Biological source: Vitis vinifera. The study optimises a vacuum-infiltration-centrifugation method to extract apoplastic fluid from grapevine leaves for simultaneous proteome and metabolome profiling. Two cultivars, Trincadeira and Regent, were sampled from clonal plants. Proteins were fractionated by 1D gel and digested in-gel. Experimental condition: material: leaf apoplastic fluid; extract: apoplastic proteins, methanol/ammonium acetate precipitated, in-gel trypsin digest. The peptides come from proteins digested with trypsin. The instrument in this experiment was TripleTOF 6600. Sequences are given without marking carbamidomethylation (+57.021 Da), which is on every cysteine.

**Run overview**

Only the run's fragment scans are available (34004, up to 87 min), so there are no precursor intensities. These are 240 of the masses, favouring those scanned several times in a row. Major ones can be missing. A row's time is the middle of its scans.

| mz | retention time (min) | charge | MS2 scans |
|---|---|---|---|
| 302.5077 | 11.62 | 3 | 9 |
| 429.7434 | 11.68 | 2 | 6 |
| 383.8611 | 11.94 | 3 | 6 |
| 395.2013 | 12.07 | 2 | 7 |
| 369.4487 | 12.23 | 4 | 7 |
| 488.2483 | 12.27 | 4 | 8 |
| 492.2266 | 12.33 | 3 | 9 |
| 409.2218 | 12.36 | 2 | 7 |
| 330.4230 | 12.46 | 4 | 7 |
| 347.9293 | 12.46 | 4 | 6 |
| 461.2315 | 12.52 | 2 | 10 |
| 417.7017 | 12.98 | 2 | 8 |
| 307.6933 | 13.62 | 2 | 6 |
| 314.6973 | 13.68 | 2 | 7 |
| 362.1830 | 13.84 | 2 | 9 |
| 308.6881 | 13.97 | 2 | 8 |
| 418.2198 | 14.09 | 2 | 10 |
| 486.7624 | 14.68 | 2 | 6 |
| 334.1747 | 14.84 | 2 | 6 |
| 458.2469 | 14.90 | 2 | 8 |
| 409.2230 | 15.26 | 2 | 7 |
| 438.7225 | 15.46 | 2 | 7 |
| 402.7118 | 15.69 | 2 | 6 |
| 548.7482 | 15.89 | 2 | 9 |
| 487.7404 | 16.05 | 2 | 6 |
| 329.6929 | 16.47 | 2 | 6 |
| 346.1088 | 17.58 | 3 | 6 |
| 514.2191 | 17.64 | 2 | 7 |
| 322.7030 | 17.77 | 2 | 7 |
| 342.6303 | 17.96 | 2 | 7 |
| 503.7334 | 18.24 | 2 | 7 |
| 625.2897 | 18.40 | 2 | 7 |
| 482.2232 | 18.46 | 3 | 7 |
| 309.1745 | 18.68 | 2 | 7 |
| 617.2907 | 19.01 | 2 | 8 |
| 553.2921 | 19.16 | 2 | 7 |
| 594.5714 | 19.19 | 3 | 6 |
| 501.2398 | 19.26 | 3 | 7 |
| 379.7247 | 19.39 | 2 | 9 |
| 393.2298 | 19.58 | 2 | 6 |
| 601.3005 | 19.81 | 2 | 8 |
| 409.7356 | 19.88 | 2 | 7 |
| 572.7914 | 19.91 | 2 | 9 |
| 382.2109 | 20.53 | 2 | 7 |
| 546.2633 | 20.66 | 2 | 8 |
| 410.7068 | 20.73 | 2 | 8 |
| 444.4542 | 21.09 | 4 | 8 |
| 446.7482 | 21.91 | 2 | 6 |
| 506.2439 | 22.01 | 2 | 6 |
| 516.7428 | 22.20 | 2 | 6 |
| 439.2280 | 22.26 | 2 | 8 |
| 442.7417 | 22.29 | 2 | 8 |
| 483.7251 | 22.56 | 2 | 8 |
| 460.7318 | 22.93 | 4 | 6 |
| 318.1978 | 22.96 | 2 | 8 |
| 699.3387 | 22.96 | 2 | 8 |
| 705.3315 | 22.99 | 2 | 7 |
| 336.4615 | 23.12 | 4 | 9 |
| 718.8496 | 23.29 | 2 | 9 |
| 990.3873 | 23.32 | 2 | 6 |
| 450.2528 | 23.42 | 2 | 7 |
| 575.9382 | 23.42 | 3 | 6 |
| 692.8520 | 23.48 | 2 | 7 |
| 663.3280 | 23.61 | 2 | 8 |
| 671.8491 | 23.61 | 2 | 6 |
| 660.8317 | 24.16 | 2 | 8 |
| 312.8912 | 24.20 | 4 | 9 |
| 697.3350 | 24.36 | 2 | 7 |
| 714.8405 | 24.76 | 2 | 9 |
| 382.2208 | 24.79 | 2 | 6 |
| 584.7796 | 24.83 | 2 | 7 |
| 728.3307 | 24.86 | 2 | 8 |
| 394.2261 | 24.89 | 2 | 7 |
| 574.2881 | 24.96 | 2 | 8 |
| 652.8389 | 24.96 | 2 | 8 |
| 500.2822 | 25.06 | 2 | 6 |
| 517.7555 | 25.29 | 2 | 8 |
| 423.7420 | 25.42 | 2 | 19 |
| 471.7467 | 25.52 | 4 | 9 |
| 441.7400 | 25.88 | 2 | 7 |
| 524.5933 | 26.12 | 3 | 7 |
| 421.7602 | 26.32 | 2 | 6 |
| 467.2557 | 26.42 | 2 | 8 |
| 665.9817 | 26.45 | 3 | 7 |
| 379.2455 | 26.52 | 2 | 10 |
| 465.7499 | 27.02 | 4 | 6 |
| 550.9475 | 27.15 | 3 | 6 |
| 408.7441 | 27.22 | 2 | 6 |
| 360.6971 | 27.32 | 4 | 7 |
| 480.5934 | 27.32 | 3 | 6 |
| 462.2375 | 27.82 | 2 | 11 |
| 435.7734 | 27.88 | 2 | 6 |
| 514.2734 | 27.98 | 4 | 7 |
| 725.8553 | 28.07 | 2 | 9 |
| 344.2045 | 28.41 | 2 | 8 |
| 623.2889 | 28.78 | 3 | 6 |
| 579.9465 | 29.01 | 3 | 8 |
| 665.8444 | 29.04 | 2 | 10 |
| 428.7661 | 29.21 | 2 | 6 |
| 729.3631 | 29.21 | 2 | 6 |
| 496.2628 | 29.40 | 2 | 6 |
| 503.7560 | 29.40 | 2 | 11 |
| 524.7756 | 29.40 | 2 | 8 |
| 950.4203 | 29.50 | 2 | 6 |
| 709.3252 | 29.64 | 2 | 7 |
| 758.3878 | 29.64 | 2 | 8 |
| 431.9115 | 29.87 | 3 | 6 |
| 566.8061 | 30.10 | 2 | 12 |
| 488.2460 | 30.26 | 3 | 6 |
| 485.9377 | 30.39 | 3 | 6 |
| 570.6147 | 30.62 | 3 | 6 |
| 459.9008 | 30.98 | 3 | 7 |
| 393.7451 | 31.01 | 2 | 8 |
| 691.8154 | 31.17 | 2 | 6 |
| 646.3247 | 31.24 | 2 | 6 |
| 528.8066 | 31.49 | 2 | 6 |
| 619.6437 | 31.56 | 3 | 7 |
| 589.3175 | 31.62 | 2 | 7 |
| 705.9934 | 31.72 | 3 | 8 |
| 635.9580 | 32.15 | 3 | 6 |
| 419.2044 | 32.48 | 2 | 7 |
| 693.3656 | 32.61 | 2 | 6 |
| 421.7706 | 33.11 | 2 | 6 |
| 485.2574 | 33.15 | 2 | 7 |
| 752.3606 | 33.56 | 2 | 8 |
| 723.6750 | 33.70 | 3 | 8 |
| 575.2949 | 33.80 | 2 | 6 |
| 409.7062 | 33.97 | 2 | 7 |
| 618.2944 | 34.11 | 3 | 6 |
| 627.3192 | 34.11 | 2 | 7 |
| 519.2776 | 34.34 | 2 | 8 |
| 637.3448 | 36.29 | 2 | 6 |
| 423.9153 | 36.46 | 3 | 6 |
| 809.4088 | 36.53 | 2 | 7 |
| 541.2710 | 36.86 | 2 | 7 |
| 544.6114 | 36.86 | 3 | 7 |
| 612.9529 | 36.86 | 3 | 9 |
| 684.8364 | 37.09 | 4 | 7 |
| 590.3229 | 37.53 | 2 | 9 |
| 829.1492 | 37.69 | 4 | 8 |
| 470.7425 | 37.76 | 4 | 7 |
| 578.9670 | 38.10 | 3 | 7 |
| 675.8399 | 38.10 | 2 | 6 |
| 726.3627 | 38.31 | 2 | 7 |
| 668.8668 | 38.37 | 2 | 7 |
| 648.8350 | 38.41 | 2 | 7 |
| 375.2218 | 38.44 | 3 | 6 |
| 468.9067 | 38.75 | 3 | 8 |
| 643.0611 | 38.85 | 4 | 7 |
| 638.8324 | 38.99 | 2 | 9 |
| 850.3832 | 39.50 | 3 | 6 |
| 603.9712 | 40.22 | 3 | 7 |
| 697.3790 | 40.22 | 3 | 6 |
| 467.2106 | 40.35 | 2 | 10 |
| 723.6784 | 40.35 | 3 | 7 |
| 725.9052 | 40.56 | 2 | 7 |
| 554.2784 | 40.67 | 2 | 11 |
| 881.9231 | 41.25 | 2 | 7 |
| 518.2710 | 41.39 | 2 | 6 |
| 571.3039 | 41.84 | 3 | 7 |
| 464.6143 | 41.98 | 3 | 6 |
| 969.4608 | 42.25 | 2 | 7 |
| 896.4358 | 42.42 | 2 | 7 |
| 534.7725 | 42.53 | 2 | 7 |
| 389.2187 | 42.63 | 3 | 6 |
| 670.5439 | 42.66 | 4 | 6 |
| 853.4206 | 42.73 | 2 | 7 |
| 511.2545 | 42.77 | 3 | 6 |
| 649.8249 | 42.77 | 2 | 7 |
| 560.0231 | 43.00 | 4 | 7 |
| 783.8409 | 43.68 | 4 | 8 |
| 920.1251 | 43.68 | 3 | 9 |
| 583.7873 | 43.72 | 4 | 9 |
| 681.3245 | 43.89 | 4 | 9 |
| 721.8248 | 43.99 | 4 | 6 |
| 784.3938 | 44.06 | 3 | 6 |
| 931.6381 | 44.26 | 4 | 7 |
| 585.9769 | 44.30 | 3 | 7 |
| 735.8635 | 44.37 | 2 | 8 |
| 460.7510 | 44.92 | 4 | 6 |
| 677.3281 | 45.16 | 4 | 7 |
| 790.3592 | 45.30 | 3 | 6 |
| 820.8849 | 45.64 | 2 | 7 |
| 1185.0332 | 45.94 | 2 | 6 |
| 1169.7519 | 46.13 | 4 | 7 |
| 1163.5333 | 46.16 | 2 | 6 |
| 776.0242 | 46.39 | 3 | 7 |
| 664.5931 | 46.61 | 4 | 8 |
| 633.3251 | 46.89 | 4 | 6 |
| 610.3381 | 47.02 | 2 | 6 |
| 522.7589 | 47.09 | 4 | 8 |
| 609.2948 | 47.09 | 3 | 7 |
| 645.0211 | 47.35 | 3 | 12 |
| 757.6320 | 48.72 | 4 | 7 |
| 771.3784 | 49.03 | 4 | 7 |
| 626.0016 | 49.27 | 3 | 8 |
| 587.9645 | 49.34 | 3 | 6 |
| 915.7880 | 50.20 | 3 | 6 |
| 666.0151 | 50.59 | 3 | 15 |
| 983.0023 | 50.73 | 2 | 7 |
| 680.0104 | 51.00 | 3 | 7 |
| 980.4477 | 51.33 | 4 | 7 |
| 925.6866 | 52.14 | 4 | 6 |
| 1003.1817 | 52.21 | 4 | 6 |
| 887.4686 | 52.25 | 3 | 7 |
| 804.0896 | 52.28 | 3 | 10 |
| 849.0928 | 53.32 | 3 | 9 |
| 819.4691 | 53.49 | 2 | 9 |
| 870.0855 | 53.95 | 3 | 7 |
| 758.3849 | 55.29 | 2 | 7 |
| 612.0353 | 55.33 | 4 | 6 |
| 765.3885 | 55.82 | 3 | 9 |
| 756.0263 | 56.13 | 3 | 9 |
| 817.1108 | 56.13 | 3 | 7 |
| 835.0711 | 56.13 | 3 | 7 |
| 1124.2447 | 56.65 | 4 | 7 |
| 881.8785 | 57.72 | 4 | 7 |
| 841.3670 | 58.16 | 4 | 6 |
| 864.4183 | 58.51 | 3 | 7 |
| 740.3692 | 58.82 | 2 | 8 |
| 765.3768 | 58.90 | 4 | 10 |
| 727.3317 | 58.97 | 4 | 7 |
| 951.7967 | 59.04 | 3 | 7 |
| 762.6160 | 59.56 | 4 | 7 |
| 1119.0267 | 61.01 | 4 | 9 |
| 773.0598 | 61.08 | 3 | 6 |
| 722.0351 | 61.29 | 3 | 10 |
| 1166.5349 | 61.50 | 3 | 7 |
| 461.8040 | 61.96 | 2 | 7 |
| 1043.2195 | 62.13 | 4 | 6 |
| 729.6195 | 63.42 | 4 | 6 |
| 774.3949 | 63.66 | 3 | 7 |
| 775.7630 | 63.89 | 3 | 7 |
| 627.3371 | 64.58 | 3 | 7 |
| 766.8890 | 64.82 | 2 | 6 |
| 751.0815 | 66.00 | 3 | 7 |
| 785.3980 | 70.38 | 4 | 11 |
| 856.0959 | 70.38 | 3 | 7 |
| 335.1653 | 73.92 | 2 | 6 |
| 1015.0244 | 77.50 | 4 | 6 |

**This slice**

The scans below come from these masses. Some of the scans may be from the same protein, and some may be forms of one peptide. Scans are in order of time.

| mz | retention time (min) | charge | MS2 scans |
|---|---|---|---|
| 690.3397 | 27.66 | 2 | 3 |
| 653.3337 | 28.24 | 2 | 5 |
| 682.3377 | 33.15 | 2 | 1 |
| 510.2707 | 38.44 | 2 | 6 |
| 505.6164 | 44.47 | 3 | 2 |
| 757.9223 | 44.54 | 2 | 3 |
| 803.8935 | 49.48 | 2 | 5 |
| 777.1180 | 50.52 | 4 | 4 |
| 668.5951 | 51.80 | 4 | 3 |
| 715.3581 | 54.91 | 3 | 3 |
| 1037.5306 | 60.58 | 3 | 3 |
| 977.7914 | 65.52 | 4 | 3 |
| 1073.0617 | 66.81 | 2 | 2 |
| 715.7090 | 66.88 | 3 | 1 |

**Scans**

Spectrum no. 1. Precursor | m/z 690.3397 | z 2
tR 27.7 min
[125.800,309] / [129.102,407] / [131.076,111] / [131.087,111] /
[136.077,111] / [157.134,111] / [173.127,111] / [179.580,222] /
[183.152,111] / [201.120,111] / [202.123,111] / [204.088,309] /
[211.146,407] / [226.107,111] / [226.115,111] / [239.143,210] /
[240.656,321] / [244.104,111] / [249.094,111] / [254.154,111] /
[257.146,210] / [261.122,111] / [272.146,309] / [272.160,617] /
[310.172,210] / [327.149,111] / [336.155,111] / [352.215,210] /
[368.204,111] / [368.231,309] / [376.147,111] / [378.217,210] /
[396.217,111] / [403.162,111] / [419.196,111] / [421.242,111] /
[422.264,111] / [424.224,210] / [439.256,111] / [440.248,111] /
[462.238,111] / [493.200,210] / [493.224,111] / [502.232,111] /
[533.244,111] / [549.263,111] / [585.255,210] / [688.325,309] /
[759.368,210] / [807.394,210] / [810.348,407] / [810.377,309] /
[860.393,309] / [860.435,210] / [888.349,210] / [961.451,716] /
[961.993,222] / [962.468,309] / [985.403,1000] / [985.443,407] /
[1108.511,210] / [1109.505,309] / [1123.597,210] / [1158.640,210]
Rank 1: SALM[Oxidation]TTAYTNYK - 90%
Fragment annotation:
- y1-H2O, 129.10
- a2, 131.08
- imm. Y, 136.08
- b3-H2O, 254.15
- b3, 272.16
- y2, 310.17
- int. TAY, 336.16
- b4, 419.20
- y3, 424.22
- b5-H2O, 502.23
- y5, 688.33
- y6, 759.37
- y7, 860.44
- y8, 961.45
- y8 isotope, 962.47
- y9, 1108.51

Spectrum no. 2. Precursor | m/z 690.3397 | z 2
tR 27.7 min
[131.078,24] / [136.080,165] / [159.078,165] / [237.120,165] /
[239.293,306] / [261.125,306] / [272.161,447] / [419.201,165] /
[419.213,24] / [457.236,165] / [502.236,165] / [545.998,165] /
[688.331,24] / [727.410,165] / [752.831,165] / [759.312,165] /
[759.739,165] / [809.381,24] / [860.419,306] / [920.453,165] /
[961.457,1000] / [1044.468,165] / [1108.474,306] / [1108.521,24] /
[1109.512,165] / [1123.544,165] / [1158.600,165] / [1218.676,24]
Same precursor as scan 1 and at about the same time. Recurring here: scan 1's b3, b4, y5, y7, y8 and y9.
Rank 1: SALM[Oxidation]TTAYTNYK - 90%
Fragment annotation:
- a2, 131.08
- b2, 159.08
- int. LM[Oxidation], 261.13
- b3, 272.16
- b4, 419.20
- b5-H2O, 502.24
- y5, 688.33
- y7, 860.42
- y8, 961.46
- y9, 1108.52

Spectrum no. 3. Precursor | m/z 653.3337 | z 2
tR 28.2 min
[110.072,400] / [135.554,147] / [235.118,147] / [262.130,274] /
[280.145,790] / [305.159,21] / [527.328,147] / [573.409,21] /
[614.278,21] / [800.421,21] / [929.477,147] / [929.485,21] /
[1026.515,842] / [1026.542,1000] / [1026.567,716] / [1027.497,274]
Rank 1: AAHPEWSPAAIR - 90%
Fragment annotation:
- imm. H, 110.07
- int. HP, 235.12
- b3-H2O, 262.13
- b3, 280.15
- y5, 527.33
- y7, 800.42
- y8, 929.49
- y9, 1026.54

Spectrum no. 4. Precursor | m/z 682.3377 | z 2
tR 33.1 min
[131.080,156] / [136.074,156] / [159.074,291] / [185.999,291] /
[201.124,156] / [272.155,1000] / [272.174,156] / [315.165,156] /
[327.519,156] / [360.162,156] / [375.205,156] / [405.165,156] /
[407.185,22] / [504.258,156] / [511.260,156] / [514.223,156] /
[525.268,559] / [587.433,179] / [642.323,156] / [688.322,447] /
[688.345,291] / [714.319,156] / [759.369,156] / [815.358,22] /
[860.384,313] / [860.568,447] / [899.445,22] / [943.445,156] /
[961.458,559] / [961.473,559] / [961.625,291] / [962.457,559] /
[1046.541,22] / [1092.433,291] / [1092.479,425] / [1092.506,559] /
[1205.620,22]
Against scan 1, the neutral mass is about 16.00 Da lighter. The peaks in common include that scan's b3, y5, y6 and y8. Moved by the same mass: scan 1's y9 to 1092.51.
Rank 1: SALMTTAYTNYK - 90%
Fragment annotation:
- a2, 131.08
- imm. Y, 136.07
- b2, 159.07
- b3, 272.16
- y3-NH3, 407.19
- b5, 504.26
- y4, 525.27
- y5, 688.32
- y6, 759.37
- y7, 860.38
- y8-H2O, 943.45
- y8, 961.46
- y8 isotope, 962.46
- y9, 1092.51
- y10, 1205.62

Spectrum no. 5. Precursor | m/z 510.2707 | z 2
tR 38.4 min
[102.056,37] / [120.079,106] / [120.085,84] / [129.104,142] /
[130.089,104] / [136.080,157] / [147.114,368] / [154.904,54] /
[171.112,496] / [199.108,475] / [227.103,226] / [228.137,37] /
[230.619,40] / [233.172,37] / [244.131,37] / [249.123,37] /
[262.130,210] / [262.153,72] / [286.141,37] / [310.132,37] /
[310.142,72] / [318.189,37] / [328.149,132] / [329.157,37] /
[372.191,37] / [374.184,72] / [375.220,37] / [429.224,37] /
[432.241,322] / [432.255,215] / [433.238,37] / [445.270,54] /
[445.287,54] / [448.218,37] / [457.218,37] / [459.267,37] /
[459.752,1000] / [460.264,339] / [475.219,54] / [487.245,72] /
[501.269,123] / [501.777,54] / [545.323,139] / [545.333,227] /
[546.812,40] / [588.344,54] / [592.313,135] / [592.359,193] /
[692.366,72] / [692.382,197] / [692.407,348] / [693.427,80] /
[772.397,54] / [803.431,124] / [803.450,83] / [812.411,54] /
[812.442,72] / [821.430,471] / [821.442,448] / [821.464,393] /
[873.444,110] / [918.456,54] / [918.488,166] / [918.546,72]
Rank 1: TPEFLGLDK - 90%
Fragment annotation:
- imm. E, 102.06
- imm. F, 120.08
- y1-H2O, 129.10
- y1-NH3, 130.09
- y1, 147.11
- a2, 171.11
- b2, 199.11
- int. PE, 227.10
- y2-H2O, 244.13
- y2, 262.13
- int. GLD, 286.14
- b3-H2O, 310.14
- b3, 328.15
- b3 isotope, 329.16
- y3, 375.22
- y4, 432.24
- y4 isotope, 433.24
- b4-H2O, 457.22
- y8 2+, 459.75
- b4, 475.22
- precursor-H2O 2+, 501.27
- precursor-NH3 2+, 501.78
- y5, 545.33
- y6, 692.41
- y7-H2O, 803.43
- y7, 821.44
- b8, 873.44
- y8, 918.49

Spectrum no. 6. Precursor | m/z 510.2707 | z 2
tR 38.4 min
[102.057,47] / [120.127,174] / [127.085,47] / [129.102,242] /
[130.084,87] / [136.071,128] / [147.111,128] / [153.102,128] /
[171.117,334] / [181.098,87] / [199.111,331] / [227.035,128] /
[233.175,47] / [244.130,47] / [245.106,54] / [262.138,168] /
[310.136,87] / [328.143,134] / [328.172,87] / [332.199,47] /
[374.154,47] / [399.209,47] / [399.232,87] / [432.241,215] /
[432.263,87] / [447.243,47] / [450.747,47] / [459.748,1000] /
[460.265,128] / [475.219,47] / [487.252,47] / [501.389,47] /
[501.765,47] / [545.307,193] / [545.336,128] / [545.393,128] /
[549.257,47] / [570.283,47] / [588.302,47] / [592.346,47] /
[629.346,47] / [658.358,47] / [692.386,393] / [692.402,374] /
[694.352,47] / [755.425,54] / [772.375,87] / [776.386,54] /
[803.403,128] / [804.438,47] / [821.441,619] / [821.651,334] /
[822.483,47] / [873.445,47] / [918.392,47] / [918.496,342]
The same precursor as scan 5 and at about the same time. The peaks in common include that scan's y1, y2, y4, y5, y6, y7, y8 and y8 2+.
Rank 1: TPEFLGLDK - 90%
Fragment annotation:
- imm. E, 102.06
- y1-H2O, 129.10
- y1-NH3, 130.08
- y1, 147.11
- a2, 171.12
- b2-H2O, 181.10
- b2, 199.11
- y2-H2O, 244.13
- y2-NH3, 245.11
- y2, 262.14
- b3-H2O, 310.14
- b3, 328.14
- y4, 432.24
- y8-H2O 2+, 450.75
- y8 2+, 459.75
- b4, 475.22
- int. PEFL, 487.25
- precursor-NH3 2+, 501.77
- y5, 545.34
- b5-H2O, 570.28
- b5, 588.30
- y6, 692.40
- y7-H2O, 803.40
- y7-NH3, 804.44
- y7, 821.44
- b8, 873.45
- y8, 918.50

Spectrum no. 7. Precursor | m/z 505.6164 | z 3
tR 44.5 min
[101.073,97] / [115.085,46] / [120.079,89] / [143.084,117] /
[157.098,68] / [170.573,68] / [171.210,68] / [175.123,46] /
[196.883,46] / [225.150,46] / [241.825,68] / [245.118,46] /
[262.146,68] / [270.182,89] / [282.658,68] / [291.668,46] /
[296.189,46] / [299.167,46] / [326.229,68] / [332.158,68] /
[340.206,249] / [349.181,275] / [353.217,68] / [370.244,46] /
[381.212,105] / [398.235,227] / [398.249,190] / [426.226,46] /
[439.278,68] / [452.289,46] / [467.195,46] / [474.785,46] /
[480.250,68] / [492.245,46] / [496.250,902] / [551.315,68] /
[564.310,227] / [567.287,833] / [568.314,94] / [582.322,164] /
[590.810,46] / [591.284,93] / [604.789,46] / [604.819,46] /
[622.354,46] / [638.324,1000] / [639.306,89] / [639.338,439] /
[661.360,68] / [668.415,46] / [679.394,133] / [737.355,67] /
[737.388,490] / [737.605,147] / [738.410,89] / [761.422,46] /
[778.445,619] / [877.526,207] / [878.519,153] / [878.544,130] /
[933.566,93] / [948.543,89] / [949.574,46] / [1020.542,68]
Rank 1: VGIQPSPVVAAFSSR - 99%
Fragment annotation:
- imm. Q, 101.07
- int. AA-CO, 115.09
- imm. F, 120.08
- int. AA, 143.08
- b2, 157.10
- y1, 175.12
- y2-NH3, 245.12
- y2, 262.15
- b3, 270.18
- int. GIQ, 299.17
- y3-NH3, 332.16
- y3, 349.18
- a4, 370.24
- b4-NH3, 381.21
- b4, 398.24
- y4, 496.25
- int. PSPVVA, 551.32
- b6-H2O, 564.31
- y5, 567.29
- b6, 582.32
- y6, 638.32
- y6 isotope, 639.34
- b7-H2O, 661.36
- b7, 679.39
- y7, 737.39
- b8-NH3, 761.42
- b8, 778.45
- b9, 877.53
- b9 isotope, 878.52
- b9 isotope, 878.54
- b10, 948.54
- y10, 1020.54

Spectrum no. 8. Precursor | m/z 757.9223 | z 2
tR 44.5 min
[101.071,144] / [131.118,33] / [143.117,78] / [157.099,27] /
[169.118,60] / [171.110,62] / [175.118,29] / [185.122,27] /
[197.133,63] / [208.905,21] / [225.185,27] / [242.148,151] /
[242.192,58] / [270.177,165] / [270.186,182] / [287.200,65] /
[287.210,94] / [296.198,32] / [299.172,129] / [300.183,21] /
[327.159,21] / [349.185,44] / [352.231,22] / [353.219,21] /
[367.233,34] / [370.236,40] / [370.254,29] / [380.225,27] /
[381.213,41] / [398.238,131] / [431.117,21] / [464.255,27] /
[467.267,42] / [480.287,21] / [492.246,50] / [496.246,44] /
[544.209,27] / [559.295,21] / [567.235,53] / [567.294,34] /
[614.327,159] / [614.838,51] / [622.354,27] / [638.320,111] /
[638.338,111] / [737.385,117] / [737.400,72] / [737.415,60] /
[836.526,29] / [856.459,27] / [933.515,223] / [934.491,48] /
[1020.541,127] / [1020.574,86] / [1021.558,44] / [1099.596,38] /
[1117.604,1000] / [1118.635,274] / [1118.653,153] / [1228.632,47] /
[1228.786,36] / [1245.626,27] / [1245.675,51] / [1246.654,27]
The same neutral mass as scan 7, at another charge and at about the same time. Shared peaks include scan 7's b4, y1, y3, y4, y5, y6, y7 and y10.
Rank 1: VGIQPSPVVAAFSSR - 99%
Fragment annotation:
- imm. Q, 101.07
- int. GI-CO, 143.12
- b2, 157.10
- int. GI, 171.11
- y1, 175.12
- int. IQ, 242.15
- a3, 242.19
- b3, 270.18
- int. PVV, 296.20
- int. GIQ, 299.17
- y3, 349.19
- int. PVVA, 367.23
- b4-H2O, 380.23
- b4-NH3, 381.21
- b4, 398.24
- y9 2+, 467.27
- int. PSPVV, 480.29
- y4, 496.25
- y11 2+, 559.30
- y5, 567.29
- y12-H2O 2+, 614.33
- y12-NH3 2+, 614.84
- y6, 638.32
- y7, 737.40
- y9, 933.52
- y10, 1020.54
- y10 isotope, 1021.56
- y11-H2O, 1099.60
- y11, 1117.60
- y12-NH3, 1228.63
- y12, 1245.68

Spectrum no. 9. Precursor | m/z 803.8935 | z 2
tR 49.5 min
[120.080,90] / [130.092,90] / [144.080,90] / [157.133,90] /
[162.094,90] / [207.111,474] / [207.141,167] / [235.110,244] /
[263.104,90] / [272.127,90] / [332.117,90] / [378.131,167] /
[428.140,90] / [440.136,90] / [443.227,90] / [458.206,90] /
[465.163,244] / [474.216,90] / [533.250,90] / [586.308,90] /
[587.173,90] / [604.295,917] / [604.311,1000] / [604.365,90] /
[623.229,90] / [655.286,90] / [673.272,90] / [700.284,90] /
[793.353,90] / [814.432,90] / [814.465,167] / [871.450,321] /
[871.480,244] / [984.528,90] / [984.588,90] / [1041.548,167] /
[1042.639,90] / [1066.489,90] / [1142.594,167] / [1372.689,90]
Rank 1: SFDDTGLGPIPSSWK - 99%
Fragment annotation:
- imm. F, 120.08
- a2, 207.11
- b2, 235.11
- int. FD, 263.10
- int. PSS, 272.13
- b3-H2O, 332.12
- int. FDD, 378.13
- int. PSSW, 458.21
- b4, 465.16
- y5-H2O, 586.31
- y5, 604.31
- b6, 623.23
- b8, 793.35
- y7, 814.43
- y8, 871.48
- y9, 984.53
- y10, 1041.55
- y11, 1142.59
- y13, 1372.69

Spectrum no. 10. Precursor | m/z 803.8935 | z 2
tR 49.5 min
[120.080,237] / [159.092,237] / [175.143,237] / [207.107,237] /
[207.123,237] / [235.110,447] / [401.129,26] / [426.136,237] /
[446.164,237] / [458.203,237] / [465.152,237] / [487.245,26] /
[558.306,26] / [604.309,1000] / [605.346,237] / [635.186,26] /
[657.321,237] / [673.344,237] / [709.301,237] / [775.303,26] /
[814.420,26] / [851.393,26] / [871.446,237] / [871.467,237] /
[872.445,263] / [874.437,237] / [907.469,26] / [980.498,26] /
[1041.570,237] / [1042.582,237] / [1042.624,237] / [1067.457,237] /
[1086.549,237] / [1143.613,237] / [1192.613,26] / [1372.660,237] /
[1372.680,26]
The same precursor as scan 9 and at about the same time. Recurring here: scan 9's b2, b4, y5, y7, y8, y10 and y13.
Rank 1: SFDDTGLGPIPSSWK - 90%
Fragment annotation:
- imm. F, 120.08
- imm. W, 159.09
- a2, 207.11
- b2, 235.11
- int. PSSW, 458.20
- b4, 465.15
- y5, 604.31
- b8-H2O, 775.30
- y7, 814.42
- y8, 871.47
- y10, 1041.57
- y10 isotope, 1042.58
- y13, 1372.68

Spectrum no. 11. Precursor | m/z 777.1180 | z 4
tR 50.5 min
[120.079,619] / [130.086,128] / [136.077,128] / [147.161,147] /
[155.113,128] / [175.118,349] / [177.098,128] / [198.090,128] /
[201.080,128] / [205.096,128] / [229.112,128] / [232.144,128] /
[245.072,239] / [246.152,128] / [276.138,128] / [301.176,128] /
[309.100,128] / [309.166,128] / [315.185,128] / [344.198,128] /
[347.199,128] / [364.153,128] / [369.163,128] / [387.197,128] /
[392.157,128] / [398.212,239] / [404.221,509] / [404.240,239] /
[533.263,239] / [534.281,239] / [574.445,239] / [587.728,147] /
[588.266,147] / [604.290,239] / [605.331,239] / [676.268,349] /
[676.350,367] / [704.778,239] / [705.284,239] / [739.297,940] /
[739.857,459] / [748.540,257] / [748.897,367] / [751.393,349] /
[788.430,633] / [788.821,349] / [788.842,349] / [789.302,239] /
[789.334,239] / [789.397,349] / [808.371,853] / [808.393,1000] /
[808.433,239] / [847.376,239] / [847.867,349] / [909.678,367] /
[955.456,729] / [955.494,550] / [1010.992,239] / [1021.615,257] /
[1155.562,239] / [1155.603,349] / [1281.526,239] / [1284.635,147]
Rank 1: DDDGHGTHTATTAAGSVVEGASLFGFAEGTAR - 90%
Fragment annotation:
- imm. F, 120.08
- y1, 175.12
- y2, 246.15
- y3, 347.20
- y4-NH3, 387.20
- y4, 404.22
- y5, 533.26
- y6, 604.29
- b14 2+, 676.27
- b15 2+, 704.78
- b15 2+ isotope, 705.28
- b16-H2O 2+, 739.30
- y7, 751.39
- b17-H2O 2+, 788.84
- b17-H2O 2+ isotope, 789.33
- y8, 808.39
- b18 2+, 847.38
- b18 2+ isotope, 847.87
- y9, 955.46
- y11, 1155.56

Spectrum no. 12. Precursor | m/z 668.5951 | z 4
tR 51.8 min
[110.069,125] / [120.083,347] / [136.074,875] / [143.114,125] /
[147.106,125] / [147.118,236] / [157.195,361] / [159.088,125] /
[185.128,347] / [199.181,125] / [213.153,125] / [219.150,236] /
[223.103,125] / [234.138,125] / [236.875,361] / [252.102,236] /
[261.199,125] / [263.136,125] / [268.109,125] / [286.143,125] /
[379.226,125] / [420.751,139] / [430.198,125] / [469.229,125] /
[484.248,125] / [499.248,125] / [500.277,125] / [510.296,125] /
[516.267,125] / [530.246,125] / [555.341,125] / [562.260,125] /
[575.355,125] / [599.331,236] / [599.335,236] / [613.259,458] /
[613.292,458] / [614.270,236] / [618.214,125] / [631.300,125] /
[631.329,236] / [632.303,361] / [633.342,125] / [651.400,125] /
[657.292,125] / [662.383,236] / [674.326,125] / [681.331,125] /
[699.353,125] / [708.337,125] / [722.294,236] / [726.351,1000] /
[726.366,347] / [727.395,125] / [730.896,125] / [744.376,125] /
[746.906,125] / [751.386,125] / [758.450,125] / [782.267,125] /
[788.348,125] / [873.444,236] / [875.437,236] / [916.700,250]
Rank 1: HVDFNIISGTSM[Oxidation]SCPHISGLAGLLK as its M+1 isotope - 25%; or other - 75%
Fragment annotation:
- imm. H, 110.07
- imm. F, 120.08
- y1, 147.12
- b4, 499.25
- b5, 613.26
- b5 isotope, 614.27
- y12 2+, 633.34
- b6-H2O, 708.34
- b6, 726.35
- y8, 758.45

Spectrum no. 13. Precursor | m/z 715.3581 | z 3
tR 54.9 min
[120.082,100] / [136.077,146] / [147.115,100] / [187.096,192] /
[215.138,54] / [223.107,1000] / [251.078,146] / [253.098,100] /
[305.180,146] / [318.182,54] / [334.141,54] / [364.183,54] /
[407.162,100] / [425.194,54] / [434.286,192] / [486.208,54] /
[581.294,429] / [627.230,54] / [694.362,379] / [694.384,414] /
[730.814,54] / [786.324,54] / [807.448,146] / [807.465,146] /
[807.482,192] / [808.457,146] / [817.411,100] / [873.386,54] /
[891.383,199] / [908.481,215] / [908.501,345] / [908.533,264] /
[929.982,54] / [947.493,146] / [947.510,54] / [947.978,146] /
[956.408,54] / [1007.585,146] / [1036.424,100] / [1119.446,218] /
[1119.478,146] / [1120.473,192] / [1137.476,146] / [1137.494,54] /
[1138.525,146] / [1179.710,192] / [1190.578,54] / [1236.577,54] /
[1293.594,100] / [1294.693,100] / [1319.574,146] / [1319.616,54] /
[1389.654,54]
Rank 1: SYLFSDHDATVTILFEGTK - 99%
Fragment annotation:
- imm. F, 120.08
- imm. Y, 136.08
- y1, 147.12
- int. TI, 215.14
- a2, 223.11
- int. DH, 253.10
- y3, 305.18
- int. FEG, 334.14
- b3, 364.18
- y5, 581.29
- y6, 694.38
- y7, 807.47
- y7 isotope, 808.46
- y15 2+, 817.41
- y8, 908.50
- y17 2+, 947.49
- y9, 1007.59
- b9, 1036.42
- b10-H2O, 1119.48
- b10-H2O isotope, 1120.47
- b10, 1137.48
- b11, 1236.58
- y12, 1294.69
- b12-H2O, 1319.57

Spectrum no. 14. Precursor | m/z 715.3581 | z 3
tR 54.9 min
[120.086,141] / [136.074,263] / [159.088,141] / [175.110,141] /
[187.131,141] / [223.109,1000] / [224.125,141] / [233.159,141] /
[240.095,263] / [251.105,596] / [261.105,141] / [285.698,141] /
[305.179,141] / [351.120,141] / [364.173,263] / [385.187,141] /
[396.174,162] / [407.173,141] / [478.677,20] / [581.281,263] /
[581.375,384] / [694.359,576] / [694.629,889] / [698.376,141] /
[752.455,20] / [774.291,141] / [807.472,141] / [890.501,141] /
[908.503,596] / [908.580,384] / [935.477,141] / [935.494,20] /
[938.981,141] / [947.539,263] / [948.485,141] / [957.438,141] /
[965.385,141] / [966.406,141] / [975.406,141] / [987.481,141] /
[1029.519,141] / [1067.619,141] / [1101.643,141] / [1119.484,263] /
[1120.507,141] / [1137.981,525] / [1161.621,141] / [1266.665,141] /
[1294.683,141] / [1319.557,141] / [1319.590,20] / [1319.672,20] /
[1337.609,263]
The same precursor as scan 13 and at about the same time. Shared peaks include that scan's b3, y3, y5, y7, y8 and y12.
Rank 1: SYLFSDHDATVTILFEGTK - 99%
Fragment annotation:
- imm. Y, 136.07
- a2, 223.11
- b2, 251.11
- y3, 305.18
- b3, 364.17
- y5, 581.28
- y6, 694.36
- y7, 807.47
- y8-H2O, 890.50
- y8, 908.50
- y17-NH3 2+, 938.98
- b8, 965.39
- b10-H2O, 1119.48
- y11-H2O, 1161.62
- y12, 1294.68
- b12-H2O, 1319.59
- b12, 1337.61

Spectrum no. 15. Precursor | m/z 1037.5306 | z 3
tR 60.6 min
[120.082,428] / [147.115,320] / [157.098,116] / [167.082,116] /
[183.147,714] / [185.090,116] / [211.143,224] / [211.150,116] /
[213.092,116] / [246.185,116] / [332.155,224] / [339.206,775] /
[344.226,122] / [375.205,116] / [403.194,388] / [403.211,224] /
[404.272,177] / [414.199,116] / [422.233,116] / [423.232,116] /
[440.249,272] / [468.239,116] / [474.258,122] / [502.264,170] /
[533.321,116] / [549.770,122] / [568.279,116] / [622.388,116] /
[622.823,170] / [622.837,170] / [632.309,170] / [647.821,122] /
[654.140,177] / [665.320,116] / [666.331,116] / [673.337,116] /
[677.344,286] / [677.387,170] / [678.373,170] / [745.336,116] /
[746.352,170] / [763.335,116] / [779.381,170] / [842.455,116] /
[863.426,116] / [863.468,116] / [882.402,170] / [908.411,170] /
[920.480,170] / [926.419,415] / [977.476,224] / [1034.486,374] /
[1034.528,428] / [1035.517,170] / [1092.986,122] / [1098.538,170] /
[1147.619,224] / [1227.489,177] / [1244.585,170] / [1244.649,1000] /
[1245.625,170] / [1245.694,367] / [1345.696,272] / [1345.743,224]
Rank 1: YSVADLNYPSFAVPLQTPLGGGGEGSSTVVK - 90%
Fragment annotation:
- imm. F, 120.08
- y1, 147.12
- int. PS-CO, 157.10
- int. PS-H2O, 167.08
- int. PL-CO, 183.15
- int. PS, 185.09
- int. PL, 211.14
- y2, 246.19
- b3-H2O, 332.16
- y7 2+, 339.21
- b4-H2O, 403.19
- int. ADLN, 414.20
- y9-H2O 2+, 423.23
- int. PLQT, 440.25
- int. PSFAV, 502.26
- y5, 533.32
- y14 2+, 622.82
- y15 2+, 673.34
- y7, 677.39
- b7-H2O, 745.34
- b7-NH3, 746.35
- b7, 763.34
- y18 2+, 842.46
- y9, 863.43
- b8-H2O, 908.41
- y10, 920.48
- b8, 926.42
- y11, 977.48
- y12, 1034.53
- y22-H2O 2+, 1035.52
- y13, 1147.62
- y14, 1244.65
- y15, 1345.70

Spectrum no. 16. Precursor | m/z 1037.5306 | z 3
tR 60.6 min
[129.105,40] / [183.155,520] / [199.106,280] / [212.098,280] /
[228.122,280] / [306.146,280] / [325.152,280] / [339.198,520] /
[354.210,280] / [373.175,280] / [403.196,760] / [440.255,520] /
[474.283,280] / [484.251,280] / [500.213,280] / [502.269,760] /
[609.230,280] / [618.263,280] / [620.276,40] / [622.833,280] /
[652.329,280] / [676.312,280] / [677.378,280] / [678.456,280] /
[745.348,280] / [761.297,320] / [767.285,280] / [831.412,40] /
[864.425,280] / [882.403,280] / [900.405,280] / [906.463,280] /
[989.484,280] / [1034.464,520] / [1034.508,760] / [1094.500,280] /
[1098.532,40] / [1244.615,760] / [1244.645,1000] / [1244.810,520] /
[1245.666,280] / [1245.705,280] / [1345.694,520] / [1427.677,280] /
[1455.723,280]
Same precursor as scan 15 and at about the same time. Shared peaks include scan 15's y7, y7 2+, y12, y14, y14 2+ and y15.
Rank 1: YSVADLNYPSFAVPLQTPLGGGGEGSSTVVK - 60%; or other - 40%
Fragment annotation:
- y1-H2O, 129.11
- int. SFA, 306.15
- y7 2+, 339.20
- int. SVAD, 373.18
- b4-H2O, 403.20
- int. PLQT, 440.26
- int. PSFAV, 502.27
- y14 2+, 622.83
- y7, 677.38
- b7-H2O, 745.35
- y12, 1034.51
- y14, 1244.65
- y14 isotope, 1245.67
- y15, 1345.69
- b13, 1427.68
- y16-H2O, 1455.72

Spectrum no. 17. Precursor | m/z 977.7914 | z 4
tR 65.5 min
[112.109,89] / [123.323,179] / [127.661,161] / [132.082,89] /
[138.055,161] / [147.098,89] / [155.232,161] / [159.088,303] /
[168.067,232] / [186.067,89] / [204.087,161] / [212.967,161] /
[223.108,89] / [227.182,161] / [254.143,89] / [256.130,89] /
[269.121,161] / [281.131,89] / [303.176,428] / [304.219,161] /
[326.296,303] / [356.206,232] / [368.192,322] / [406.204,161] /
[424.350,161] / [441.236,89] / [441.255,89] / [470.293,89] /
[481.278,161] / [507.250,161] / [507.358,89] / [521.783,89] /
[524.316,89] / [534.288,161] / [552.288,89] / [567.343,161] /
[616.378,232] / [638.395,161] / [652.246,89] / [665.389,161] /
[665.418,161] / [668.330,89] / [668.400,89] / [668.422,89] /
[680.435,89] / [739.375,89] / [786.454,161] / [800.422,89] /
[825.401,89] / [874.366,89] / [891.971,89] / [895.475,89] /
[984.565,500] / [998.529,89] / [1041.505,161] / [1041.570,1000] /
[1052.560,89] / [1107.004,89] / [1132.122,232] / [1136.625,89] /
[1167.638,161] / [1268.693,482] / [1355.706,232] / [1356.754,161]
Rank 1: GPNSITPDILKPDLIAPGVNILAGWSGAVGPTGLPTDKR - 90%
Fragment annotation:
- int. GPT, 256.13
- b3, 269.12
- y6-H2O 2+, 356.21
- int. PGVN, 368.19
- int. DILK, 470.29
- int. PGVNI, 481.28
- b6-H2O, 552.29
- int. PDILK, 567.34
- y7, 786.45
- y18 2+, 891.97
- b9, 895.48
- y9, 984.57
- b20-NH3 2+, 998.53
- y10, 1041.57
- y23 2+, 1132.12
- b11, 1136.63
- y24 2+, 1167.64
- y13, 1268.69
- y14, 1355.71

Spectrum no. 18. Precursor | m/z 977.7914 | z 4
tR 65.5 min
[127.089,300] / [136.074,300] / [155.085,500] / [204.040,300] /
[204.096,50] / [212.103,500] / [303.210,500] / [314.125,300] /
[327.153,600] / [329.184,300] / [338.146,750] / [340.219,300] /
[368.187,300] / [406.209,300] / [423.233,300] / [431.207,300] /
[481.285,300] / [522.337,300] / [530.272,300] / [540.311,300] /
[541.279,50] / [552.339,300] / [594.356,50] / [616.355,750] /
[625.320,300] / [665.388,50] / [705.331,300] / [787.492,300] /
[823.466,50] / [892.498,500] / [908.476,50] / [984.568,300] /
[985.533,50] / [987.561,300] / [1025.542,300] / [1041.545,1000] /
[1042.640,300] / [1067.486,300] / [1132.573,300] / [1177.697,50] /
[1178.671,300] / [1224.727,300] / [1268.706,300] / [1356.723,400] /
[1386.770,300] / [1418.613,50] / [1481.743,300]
Rank 1: GPNSITPDILKPDLIAPGVNILAGWSGAVGPTGLPTDKR - 60%; or other - 40%
Fragment annotation:
- a2, 127.09
- b2, 155.09
- y2, 303.21
- b4-H2O, 338.15
- int. PGVNI, 481.29
- y5, 616.36
- b16 2+, 823.47
- y27 3+, 892.50
- y9, 984.57
- y10, 1041.55
- y13, 1268.71
- y28 2+, 1386.77

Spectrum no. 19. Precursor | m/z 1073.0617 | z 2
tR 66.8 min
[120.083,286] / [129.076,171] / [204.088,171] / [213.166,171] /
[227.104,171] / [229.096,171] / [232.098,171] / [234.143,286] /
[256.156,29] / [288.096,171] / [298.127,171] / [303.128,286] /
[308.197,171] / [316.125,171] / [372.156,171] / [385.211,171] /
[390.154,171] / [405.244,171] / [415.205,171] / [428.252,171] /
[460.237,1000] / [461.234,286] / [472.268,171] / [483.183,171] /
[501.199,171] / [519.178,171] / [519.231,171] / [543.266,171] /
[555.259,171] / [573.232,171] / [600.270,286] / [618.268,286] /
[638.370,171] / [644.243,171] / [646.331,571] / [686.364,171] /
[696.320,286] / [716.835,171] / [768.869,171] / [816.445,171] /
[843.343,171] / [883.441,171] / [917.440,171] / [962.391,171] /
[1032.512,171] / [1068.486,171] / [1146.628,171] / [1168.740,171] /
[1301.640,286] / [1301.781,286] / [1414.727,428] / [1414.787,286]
Rank 1: SGSASEVIIGVLDTGIWPESK - 99%
Fragment annotation:
- int. PE, 227.10
- b3, 232.10
- y2, 234.14
- b4, 303.13
- b5-H2O, 372.16
- int. GVLD, 385.21
- b5, 390.15
- y4, 460.24
- y4 isotope, 461.23
- b6-H2O, 501.20
- b7-H2O, 600.27
- b7, 618.27
- y5, 646.33
- y7, 816.45
- b10-H2O, 883.44
- y8, 917.44
- y9, 1032.51
- y12, 1301.64
- y13, 1414.79

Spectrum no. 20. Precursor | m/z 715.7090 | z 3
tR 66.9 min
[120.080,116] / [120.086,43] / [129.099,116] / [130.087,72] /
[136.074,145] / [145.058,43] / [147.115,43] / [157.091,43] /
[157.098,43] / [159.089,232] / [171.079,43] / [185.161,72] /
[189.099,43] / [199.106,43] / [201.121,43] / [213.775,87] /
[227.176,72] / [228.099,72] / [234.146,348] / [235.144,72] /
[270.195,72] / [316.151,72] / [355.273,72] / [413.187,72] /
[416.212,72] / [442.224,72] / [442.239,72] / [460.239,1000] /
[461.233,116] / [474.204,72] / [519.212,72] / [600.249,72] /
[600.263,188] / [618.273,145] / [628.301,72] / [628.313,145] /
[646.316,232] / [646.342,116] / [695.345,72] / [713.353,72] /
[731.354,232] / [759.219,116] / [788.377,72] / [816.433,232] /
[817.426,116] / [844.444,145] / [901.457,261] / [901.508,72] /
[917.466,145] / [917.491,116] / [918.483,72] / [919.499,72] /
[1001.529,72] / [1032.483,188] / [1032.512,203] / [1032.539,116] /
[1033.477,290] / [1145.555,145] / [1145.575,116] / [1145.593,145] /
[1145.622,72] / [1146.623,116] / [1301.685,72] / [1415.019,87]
Same neutral mass as scan 19, in a different charge state and at about the same time. Recurring here: that scan's b7, y2, y4, y5, y7 and y9.
Rank 1: SGSASEVIIGVLDTGIWPESK - 99%
Fragment annotation:
- y1-H2O, 129.10
- y1-NH3, 130.09
- b2, 145.06
- y1, 147.12
- int. GV, 157.10
- imm. W, 159.09
- int. II, 227.18
- y2, 234.15
- int. SEV, 316.15
- int. WPE, 413.19
- y4-H2O, 442.22
- y4, 460.24
- b6, 519.21
- b7-H2O, 600.26
- b7, 618.27
- y5-H2O, 628.31
- y5, 646.32
- b8-H2O, 713.35
- b8, 731.35
- y7, 816.43
- y7 isotope, 817.43
- b9, 844.44
- b10, 901.46
- y8, 917.47
- y8 isotope, 918.48
- y8 2nd isotope, 919.50
- y9, 1032.51
- y10, 1145.58
- y12, 1301.69

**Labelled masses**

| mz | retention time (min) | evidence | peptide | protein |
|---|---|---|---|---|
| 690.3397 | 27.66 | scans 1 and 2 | SALM[Oxidation]TTAYTNYK | Subtilisin-like protease SBT1.7 (F6HSV1) |
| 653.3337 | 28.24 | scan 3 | AAHPEWSPAAIR | Subtilisin-like protease SBT1.7 (F6HSV1) |
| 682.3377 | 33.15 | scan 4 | SALMTTAYTNYK | Subtilisin-like protease SBT1.7 (F6HSV1) |
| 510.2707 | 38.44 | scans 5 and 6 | TPEFLGLDK | Subtilisin-like protease SBT1.7 (F6HSV1) |
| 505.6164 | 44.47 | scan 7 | VGIQPSPVVAAFSSR | Subtilisin-like protease SBT1.7 (F6HSV1) |
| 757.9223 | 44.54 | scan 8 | VGIQPSPVVAAFSSR | Subtilisin-like protease SBT1.7 (F6HSV1) |
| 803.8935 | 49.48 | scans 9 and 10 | SFDDTGLGPIPSSWK | Subtilisin-like protease SBT1.7 (F6HSV1) |
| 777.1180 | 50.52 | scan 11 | DDDGHGTHTATTAAGSVVEGASLFGFAEGTAR | Subtilisin-like protease SBT1.7 (F6HSV1) |
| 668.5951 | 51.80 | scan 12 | HVDFNIISGTSM[Oxidation]SCPHISGLAGLLK as its M+1 isotope (only a guess) | Subtilisin-like protease SBT1.7 (F6HSV1), if the peptide is right |
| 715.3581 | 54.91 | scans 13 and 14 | SYLFSDHDATVTILFEGTK | Subtilisin-like protease SBT1.7 (F6HSV1) |
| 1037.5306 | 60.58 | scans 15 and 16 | YSVADLNYPSFAVPLQTPLGGGGEGSSTVVK | Subtilisin-like protease SBT1.7 (F6HSV1) |
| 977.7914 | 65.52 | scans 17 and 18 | GPNSITPDILKPDLIAPGVNILAGWSGAVGPTGLPTDKR | Subtilisin-like protease SBT1.7 (F6HSV1) |
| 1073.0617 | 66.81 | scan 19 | SGSASEVIIGVLDTGIWPESK | Subtilisin-like protease SBT1.7 (F6HSV1) |
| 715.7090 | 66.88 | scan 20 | SGSASEVIIGVLDTGIWPESK | Subtilisin-like protease SBT1.7 (F6HSV1) |

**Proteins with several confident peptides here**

- Scans 1, 2, 3, 4, 5, 6, 7, 8, 9, 10, 11, 13, 14, 15, 17, 19 and 20: 10 peptides of Subtilisin-like protease SBT1.7 (VIT_07s0129g00490, F6HSV1). These scans cover residues 113-121, 129-164, 210-241, 461-533, 559-582 and 655-685 of its 767 residues. Scans 12, 16 and 18 may belong here too.